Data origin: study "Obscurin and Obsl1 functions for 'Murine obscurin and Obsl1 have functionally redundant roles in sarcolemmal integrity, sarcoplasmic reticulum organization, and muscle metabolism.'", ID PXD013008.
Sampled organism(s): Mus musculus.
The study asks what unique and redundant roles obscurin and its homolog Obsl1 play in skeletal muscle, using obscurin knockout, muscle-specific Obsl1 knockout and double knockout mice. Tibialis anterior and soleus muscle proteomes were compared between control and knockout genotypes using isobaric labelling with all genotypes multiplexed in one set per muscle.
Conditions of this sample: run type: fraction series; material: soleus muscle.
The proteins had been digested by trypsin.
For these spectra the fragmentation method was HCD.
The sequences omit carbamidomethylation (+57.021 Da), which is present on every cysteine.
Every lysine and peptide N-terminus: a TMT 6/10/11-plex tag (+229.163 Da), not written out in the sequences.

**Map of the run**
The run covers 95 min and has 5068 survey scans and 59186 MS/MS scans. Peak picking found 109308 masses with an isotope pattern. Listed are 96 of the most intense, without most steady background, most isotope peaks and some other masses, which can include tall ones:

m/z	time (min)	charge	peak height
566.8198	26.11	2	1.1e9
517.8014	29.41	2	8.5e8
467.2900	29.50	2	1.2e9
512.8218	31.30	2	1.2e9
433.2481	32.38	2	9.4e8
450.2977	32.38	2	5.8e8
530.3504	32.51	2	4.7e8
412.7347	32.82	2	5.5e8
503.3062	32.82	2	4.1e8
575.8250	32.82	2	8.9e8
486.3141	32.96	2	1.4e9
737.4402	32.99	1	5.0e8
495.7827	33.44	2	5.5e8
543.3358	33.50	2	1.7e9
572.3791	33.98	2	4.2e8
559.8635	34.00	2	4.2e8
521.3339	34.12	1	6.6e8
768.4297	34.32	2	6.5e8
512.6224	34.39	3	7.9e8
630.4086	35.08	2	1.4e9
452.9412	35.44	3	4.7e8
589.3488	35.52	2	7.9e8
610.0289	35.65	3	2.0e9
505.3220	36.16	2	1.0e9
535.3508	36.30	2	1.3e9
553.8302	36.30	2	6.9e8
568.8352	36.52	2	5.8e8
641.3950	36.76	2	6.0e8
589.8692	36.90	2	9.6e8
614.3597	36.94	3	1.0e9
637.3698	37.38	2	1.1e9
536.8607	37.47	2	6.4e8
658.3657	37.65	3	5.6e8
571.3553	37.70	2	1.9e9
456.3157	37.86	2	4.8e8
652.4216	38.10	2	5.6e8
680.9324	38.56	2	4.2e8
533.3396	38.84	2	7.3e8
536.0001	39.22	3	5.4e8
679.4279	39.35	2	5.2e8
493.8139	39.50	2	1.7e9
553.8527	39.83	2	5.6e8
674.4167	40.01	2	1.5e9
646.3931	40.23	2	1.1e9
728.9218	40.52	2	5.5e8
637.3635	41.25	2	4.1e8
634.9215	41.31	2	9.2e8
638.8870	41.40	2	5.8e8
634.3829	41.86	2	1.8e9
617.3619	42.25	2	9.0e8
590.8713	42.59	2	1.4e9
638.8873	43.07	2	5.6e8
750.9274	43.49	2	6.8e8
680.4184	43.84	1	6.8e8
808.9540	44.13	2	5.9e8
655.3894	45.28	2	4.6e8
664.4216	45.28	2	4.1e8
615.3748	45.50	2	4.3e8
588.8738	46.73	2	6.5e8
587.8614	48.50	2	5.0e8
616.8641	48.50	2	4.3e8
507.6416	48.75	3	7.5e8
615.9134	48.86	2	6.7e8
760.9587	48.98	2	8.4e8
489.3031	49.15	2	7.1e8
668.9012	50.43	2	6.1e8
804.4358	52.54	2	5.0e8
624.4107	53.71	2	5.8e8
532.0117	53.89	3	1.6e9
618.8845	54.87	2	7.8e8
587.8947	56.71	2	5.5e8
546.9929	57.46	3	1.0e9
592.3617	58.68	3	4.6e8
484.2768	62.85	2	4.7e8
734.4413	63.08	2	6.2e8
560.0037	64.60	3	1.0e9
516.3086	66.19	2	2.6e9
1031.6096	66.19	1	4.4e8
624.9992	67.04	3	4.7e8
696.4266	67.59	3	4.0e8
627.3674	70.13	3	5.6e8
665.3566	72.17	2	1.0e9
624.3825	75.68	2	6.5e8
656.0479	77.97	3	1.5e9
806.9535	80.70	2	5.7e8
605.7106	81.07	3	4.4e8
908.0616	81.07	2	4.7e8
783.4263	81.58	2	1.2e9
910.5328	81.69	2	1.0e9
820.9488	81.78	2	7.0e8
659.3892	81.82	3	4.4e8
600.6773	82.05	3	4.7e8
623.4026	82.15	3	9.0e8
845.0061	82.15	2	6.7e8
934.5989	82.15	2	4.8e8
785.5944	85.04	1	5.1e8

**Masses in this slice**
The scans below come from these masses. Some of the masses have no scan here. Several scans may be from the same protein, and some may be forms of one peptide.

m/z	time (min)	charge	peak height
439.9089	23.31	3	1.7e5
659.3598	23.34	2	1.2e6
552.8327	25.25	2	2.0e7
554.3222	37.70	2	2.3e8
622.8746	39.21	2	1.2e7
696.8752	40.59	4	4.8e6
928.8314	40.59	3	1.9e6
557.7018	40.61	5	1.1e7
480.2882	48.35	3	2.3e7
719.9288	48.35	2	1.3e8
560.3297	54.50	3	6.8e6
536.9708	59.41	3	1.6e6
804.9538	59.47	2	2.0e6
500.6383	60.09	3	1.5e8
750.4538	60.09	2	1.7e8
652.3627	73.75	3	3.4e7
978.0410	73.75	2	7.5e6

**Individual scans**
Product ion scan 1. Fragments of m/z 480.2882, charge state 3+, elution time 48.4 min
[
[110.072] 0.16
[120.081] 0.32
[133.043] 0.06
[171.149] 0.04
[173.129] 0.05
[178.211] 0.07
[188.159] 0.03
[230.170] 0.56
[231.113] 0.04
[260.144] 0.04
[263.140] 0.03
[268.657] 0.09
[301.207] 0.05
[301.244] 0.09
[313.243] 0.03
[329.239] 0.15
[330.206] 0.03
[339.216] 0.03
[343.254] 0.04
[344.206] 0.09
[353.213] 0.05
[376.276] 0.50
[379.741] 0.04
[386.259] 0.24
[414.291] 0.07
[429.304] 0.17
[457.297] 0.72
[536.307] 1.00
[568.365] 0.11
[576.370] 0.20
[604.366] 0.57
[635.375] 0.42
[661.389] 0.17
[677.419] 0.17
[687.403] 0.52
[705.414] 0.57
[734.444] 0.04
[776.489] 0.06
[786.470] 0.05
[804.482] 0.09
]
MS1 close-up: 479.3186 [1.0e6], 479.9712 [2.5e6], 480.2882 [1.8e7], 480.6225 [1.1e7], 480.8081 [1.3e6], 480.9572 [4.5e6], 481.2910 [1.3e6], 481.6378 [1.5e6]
Putative IDs:
1) VGAFTVVCK - 99%
Explained peaks: 376.276 y1, 536.307 y2, 268.657 y2++, 635.375 y3, 734.444 y4, 329.239 b1, 386.259 b2, 457.297 b3, 604.366 b4, 705.414 b5, 804.482 b6, 260.144 y2-NH3++, 687.403 b5-H2O, 786.470 b6-H2O, 301.244 a1, 429.304 a3, 576.370 a4, 677.419 a5, 776.489 a6, 120.081 imm. F, 133.043 imm. C(cam), 230.170 tag ion

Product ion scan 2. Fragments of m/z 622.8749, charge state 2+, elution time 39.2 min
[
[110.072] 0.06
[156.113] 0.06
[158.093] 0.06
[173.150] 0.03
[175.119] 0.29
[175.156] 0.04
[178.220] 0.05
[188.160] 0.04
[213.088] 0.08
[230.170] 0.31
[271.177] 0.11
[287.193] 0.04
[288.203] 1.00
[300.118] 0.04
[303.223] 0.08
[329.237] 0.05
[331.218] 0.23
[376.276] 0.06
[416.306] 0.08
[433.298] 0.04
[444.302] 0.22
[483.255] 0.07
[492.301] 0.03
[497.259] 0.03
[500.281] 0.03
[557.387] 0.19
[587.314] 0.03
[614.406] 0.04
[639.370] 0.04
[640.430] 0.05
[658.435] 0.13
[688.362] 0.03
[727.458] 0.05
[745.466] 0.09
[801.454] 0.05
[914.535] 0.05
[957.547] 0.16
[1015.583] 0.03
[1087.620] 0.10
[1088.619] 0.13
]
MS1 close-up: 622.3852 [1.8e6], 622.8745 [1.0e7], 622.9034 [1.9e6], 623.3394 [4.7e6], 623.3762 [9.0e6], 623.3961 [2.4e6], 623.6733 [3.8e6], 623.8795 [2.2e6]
Putative IDs:
1) TILTSPDLR - 99%
Explained peaks: 175.119 y1, 288.203 y2, 500.281 y4, 587.314 y5, 688.362 y6, 801.454 y7, 914.535 y8, 331.218 b1, 444.302 b2, 557.387 b3, 658.435 b4, 745.466 b5, 957.547 b7, 158.093 y1-NH3, 271.177 y2-NH3, 483.255 y4-NH3, 640.430 b4-H2O, 727.458 b5-H2O, 303.223 a1, 416.306 a2, 213.088 int PD, 300.118 int SPD, 230.170 tag ion

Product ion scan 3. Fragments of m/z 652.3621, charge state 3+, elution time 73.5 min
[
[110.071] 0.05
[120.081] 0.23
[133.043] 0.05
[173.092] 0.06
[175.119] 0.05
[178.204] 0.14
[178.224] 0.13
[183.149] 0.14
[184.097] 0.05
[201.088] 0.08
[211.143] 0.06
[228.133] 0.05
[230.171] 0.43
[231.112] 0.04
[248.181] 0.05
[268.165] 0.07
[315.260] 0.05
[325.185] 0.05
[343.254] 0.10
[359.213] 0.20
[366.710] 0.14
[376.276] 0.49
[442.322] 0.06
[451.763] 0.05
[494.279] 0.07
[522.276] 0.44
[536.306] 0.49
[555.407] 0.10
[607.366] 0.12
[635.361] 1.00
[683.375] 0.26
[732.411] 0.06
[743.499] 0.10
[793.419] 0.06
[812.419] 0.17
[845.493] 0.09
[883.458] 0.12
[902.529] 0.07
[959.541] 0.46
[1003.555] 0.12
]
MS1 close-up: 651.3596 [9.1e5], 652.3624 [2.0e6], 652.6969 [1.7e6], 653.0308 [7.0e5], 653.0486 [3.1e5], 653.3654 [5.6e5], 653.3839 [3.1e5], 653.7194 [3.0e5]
Putative IDs:
1) EYLPIGGLAEFCK - 99%
Explained peaks: 376.276 y1, 536.306 y2, 683.375 y3, 812.419 y4, 883.458 y5, 359.213 b1, 522.276 b2, 635.361 b3, 732.411 b4, 845.493 b5, 959.541 b7, 494.279 a2, 607.366 a3, 173.092 int AE-CO, 183.149 int LP-CO, 201.088 int AE, 211.143 int LP, 228.133 int IGG, 268.165 int PIG, 325.185 int PIGG, 120.081 imm. F, 133.043 imm. C(cam), 230.171 tag ion

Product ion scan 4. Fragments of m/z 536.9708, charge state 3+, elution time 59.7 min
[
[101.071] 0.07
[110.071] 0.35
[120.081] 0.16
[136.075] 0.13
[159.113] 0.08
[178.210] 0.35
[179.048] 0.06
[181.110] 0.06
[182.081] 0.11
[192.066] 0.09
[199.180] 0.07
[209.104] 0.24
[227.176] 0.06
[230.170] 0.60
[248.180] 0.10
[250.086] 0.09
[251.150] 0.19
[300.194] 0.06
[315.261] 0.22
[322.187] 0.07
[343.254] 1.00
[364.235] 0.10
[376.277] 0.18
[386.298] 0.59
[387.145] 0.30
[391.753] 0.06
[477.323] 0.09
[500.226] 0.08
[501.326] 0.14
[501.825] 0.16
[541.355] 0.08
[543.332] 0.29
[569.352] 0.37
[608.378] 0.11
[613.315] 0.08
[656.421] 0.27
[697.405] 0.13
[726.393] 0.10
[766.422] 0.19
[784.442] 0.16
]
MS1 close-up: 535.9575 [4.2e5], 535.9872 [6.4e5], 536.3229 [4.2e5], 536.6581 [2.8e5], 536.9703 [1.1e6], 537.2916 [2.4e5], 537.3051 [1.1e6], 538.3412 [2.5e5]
Putative IDs:
1) IPEQSVLLLHAC - 99%
Explained peaks: 179.048 y1, 250.086 y2, 387.145 y3, 500.226 y4, 613.315 y5, 726.393 y6, 343.254 b1, 569.352 b3, 697.405 b4, 784.442 b5, 766.422 b5-H2O, 315.261 a1, 541.355 a3, 181.110 int HA-CO, 199.180 int LL-CO, 209.104 int HA, 227.176 int LL, 251.150 int LH, 300.194 int SVL, 322.187 int LHA, 364.235 int LLH, 101.071 imm. Q, 110.071 imm. H, 230.170 tag ion

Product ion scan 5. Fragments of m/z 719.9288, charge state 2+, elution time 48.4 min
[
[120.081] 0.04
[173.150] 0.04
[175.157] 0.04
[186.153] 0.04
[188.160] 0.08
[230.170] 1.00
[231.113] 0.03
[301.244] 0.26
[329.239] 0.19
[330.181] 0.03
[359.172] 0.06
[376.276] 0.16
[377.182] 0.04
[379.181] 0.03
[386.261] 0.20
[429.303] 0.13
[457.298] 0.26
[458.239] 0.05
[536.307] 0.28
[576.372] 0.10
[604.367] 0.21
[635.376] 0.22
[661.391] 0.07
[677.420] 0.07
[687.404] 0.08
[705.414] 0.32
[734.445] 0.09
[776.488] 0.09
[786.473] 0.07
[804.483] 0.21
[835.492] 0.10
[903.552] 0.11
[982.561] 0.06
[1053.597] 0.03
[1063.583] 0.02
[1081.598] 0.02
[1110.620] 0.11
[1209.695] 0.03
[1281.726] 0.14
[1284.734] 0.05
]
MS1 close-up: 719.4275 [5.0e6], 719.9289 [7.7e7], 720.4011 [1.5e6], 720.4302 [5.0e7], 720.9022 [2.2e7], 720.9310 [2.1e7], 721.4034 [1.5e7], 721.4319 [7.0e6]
Same neutral mass as scan 1, in a different charge state and at about the same time. Recurring here: scan 1's b3, b4, b5, b6, y1, y2, y3 and y4.
Putative IDs:
1) VGAFTVVCK - 99%
Explained peaks: 376.276 y1, 536.307 y2, 635.376 y3, 734.445 y4, 835.492 y5, 982.561 y6, 1053.597 y7, 1110.620 y8, 329.239 b1, 386.261 b2, 457.298 b3, 604.367 b4, 705.414 b5, 804.483 b6, 903.552 b7, 1063.583 b8, 687.404 b5-H2O, 786.473 b6-H2O, 301.244 a1, 429.303 a3, 576.372 a4, 677.420 a5, 776.488 a6, 377.182 int GAFT, 120.081 imm. F, 230.170 tag ion

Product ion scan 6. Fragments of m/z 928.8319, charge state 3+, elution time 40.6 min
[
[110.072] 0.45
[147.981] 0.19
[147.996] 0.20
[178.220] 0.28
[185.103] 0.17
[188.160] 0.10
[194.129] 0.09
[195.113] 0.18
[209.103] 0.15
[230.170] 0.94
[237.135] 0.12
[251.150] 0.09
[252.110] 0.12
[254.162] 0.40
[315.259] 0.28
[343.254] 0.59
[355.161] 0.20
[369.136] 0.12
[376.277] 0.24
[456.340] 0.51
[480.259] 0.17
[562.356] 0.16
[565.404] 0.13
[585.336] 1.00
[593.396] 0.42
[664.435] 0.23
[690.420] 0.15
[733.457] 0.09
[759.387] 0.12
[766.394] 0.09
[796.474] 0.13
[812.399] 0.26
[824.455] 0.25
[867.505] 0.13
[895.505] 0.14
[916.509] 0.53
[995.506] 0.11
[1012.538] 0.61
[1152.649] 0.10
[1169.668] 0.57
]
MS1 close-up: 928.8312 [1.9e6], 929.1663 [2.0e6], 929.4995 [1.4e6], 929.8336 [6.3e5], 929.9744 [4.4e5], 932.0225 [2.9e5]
Putative IDs:
1) LLHACAHNPTGVDPRPEQWK - 99%
Explained peaks: 376.277 y1, 562.356 y2, 690.420 y3, 916.509 y5, 1169.668 y7, 585.336 y7++, 343.254 b1, 456.340 b2, 593.396 b3, 664.435 b4, 824.455 b5, 895.505 b6, 1152.649 y7-NH3, 315.259 a1, 565.404 a3, 796.474 a5, 867.505 a6, 209.103 int HA, 251.150 int LH, 252.110 int HN, 254.162 int PR, 355.161 int PEQ, 369.136 int HAC, 480.259 int PRPE, 110.072 imm. H, 230.170 tag ion

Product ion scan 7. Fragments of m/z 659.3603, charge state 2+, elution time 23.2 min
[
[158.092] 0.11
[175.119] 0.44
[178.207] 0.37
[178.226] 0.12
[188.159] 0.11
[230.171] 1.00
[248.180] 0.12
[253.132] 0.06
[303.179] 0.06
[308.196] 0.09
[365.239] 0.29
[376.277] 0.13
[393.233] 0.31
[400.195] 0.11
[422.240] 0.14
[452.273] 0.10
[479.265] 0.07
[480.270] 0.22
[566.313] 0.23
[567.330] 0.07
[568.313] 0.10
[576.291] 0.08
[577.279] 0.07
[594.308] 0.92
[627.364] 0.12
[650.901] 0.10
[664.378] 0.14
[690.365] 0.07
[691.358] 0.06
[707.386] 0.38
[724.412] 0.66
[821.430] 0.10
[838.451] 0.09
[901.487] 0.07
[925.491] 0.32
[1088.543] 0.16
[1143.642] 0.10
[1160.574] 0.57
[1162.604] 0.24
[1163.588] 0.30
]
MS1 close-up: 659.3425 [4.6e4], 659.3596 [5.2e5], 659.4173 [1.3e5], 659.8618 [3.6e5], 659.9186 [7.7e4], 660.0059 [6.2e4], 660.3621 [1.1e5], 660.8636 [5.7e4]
Putative IDs:
1) YSNPPLNGAR - 99%
Explained peaks: 175.119 y1, 303.179 y3, 627.364 y6, 724.412 y7, 838.451 y8, 925.491 y9, 393.233 b1, 480.270 b2, 594.308 b3, 691.358 b4, 901.487 b6, 158.092 y1-NH3, 400.195 y4-NH3, 707.386 y7-NH3, 821.430 y8-NH3, 576.291 b3-H2O, 577.279 b3-NH3, 365.239 a1, 452.273 a2, 566.313 a3, 308.196 int PPL, 422.240 int NPPL, 479.265 int PPLNG, 230.171 tag ion

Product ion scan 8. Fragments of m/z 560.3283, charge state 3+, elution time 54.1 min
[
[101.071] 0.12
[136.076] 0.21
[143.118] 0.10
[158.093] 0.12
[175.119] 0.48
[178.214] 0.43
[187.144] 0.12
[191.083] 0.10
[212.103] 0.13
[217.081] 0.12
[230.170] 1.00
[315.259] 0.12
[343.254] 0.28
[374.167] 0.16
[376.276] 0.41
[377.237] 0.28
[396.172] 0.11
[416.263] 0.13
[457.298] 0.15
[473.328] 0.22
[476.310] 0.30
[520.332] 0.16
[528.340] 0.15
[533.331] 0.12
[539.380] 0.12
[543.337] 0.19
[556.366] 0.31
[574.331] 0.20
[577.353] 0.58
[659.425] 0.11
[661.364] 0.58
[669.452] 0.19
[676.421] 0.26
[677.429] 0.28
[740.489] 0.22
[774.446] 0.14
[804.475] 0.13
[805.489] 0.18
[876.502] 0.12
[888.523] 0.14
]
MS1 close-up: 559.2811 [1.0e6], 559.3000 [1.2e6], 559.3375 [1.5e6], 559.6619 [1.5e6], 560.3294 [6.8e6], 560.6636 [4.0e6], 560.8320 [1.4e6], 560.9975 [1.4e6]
Putative IDs:
1) FVTVQTISGTGALR - 99%
Explained peaks: 175.119 y1, 416.263 y4, 574.331 y6, 661.364 y7, 774.446 y8, 377.237 b1, 476.310 b2, 577.353 b3, 676.421 b4, 804.475 b5, 158.093 y1-NH3, 101.071 imm. Q, 230.170 tag ion

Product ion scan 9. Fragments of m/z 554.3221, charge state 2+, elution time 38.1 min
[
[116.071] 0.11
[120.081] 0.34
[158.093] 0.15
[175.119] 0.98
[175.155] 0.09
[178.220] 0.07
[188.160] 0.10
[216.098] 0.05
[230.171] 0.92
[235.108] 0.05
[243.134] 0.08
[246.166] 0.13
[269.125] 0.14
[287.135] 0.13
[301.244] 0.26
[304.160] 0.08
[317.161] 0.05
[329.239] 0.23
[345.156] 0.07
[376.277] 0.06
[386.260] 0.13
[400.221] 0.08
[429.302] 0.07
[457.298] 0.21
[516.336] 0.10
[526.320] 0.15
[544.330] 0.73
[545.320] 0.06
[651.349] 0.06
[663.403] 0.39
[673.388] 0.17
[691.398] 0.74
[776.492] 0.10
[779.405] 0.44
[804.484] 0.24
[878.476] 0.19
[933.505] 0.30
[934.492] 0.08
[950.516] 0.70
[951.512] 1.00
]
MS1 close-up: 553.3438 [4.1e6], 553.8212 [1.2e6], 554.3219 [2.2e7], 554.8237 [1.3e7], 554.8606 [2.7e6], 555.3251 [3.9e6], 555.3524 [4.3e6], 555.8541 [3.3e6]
Putative IDs:
1) VGASFLQ(+0.98)R - 99%
Explained peaks: 175.119 y1, 304.160 y2, 651.349 y5, 779.405 y7, 329.239 b1, 386.260 b2, 457.298 b3, 544.330 b4, 691.398 b5, 804.484 b6, 158.093 y1-NH3, 287.135 y2-NH3, 400.221 y3-NH3, 526.320 b4-H2O, 673.388 b5-H2O, 301.244 a1, 429.302 a3, 516.336 a4, 663.403 a5, 776.492 a6, 545.320 parent-H2O++, 216.098 int GAS, 235.108 int SF, 243.134 int LQ(+0.98), 120.081 imm. F, 230.171 tag ion

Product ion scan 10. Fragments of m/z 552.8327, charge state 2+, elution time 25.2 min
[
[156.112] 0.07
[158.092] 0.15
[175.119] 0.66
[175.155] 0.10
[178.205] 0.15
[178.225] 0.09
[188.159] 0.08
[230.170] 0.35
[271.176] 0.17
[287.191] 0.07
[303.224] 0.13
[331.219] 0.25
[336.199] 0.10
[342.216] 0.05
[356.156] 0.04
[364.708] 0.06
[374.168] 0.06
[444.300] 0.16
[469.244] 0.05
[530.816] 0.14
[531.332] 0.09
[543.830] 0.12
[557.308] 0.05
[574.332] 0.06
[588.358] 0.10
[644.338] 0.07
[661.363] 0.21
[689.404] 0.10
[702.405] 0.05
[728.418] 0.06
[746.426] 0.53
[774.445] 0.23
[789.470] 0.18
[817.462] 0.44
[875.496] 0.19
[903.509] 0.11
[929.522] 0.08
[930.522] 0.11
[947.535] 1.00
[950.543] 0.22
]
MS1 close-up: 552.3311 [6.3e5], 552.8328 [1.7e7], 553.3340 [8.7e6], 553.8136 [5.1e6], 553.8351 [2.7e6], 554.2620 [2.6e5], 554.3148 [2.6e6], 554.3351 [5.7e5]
Against scan 8, the neutral mass is about 574.31 Da lighter. Recurring here: that scan's y1, y6, y7 and y8.
Putative IDs:
1) TISGTGALR - 99%
Explained peaks: 175.119 y1, 574.332 y6, 661.363 y7, 774.445 y8, 331.219 b1, 444.300 b2, 531.332 b3, 588.358 b4, 689.404 b5, 746.426 b6, 817.462 b7, 158.092 y1-NH3, 271.176 y2-NH3, 342.216 y3-NH3, 557.308 y6-NH3, 644.338 y7-NH3, 728.418 b6-H2O, 303.224 a1, 789.470 a7, 543.830 parent-H2O++, 230.170 tag ion

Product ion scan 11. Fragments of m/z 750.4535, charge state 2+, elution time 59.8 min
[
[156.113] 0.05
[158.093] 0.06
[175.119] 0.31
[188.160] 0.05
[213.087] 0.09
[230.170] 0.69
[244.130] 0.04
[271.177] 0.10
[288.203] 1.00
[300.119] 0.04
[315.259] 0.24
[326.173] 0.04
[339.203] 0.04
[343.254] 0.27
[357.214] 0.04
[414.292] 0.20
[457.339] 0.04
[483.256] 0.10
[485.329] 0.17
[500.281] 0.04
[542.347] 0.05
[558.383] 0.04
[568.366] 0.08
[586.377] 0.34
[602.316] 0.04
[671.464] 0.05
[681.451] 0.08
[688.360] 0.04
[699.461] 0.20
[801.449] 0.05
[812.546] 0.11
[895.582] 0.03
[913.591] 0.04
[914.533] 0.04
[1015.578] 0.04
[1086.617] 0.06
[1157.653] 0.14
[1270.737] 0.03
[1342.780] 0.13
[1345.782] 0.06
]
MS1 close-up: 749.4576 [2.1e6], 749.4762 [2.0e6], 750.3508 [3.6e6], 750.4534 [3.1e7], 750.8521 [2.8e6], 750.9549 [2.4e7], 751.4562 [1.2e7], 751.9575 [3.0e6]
Against scan 2, this peptide measures about 255.16 Da heavier. Shared peaks include that scan's y1, y2, y4, y6, y7 and y8. Shifted by that mass: that scan's b1 to 586.377 (b4 here), b2 to 699.461 (b5 here), b3 to 812.546 (b6 here), b4 to 913.591 (b7 here).
Putative IDs:
1) IAATILTSPDLR - 99%
Explained peaks: 175.119 y1, 288.203 y2, 500.281 y4, 688.360 y6, 801.449 y7, 914.533 y8, 1015.578 y9, 1086.617 y10, 1157.653 y11, 343.254 b1, 414.292 b2, 485.329 b3, 586.377 b4, 699.461 b5, 812.546 b6, 913.591 b7, 158.093 y1-NH3, 271.177 y2-NH3, 483.256 y4-NH3, 568.366 b4-H2O, 681.451 b5-H2O, 895.582 b7-H2O, 315.259 a1, 457.339 a3, 558.383 a4, 671.464 a5, 213.087 int PD, 244.130 int AAT, 300.119 int SPD, 326.173 int PDL, 357.214 int AATI, 230.170 tag ion

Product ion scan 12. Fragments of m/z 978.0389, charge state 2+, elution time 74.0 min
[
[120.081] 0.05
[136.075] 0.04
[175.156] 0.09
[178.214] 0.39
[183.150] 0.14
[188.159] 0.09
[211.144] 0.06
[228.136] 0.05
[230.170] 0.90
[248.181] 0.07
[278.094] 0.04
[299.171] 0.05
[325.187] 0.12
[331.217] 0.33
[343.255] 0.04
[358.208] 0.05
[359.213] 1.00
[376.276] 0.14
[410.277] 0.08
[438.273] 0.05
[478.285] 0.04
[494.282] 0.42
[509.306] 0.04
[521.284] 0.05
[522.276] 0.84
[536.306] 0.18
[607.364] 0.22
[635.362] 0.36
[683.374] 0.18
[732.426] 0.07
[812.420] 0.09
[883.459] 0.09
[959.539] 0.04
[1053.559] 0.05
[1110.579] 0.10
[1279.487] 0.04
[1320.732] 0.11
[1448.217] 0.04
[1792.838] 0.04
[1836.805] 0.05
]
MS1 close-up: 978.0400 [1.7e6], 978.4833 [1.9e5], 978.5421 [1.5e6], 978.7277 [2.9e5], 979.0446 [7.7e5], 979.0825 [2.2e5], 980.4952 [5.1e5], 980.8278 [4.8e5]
Same neutral mass as scan 3, in a different charge state. Recurring here: scan 3's b2, b3, b7, y1, y2, y3, y4 and y5.
Putative IDs:
1) EYLPIGGLAEFCK - 99%
Explained peaks: 376.276 y1, 536.306 y2, 683.374 y3, 812.420 y4, 883.459 y5, 1053.559 y7, 1110.579 y8, 1320.732 y10, 359.213 b1, 522.276 b2, 635.362 b3, 959.539 b7, 331.217 a1, 494.282 a2, 607.364 a3, 183.150 int LP-CO, 211.144 int LP, 228.136 int IGG, 299.171 int GGLA, 325.187 int PIGG, 438.273 int PIGGL, 509.306 int PIGGLA, 120.081 imm. F, 136.075 imm. Y, 230.170 tag ion

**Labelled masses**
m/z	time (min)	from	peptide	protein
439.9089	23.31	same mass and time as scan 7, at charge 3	YSNPPLNGAR	Got2
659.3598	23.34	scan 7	YSNPPLNGAR	Got2
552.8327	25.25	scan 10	TISGTGALR	Got2
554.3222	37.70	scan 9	VGASFLQ(+0.98)R	Got2
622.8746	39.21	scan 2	TILTSPDLR	Got2
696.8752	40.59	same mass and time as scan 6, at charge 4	LLHACAHNPTGVDPRPEQWK	Got2
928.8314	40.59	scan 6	LLHACAHNPTGVDPRPEQWK	Got2
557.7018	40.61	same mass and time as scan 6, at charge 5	LLHACAHNPTGVDPRPEQWK	Got2
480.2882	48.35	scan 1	VGAFTVVCK	Got2
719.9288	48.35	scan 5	VGAFTVVCK	Got2
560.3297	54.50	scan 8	FVTVQTISGTGALR	Got2
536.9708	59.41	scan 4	IPEQSVLLLHAC	Got2
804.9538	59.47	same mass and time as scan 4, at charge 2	IPEQSVLLLHAC	Got2
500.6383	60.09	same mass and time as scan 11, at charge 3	IAATILTSPDLR	Got2
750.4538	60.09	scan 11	IAATILTSPDLR	Got2
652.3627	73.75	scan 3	EYLPIGGLAEFCK	Got2
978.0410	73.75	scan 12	EYLPIGGLAEFCK	Got2

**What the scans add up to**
- Scans 1, 2, 3, 4, 5, 6, 7, 8, 9, 10, 11 and 12: 10 peptides of Aspartate aminotransferase, mitochondrial (Got2, P05202). These scans cover residues 95-107, 126-147, 201-227, 288-296 and 316-337 of its 430 residues.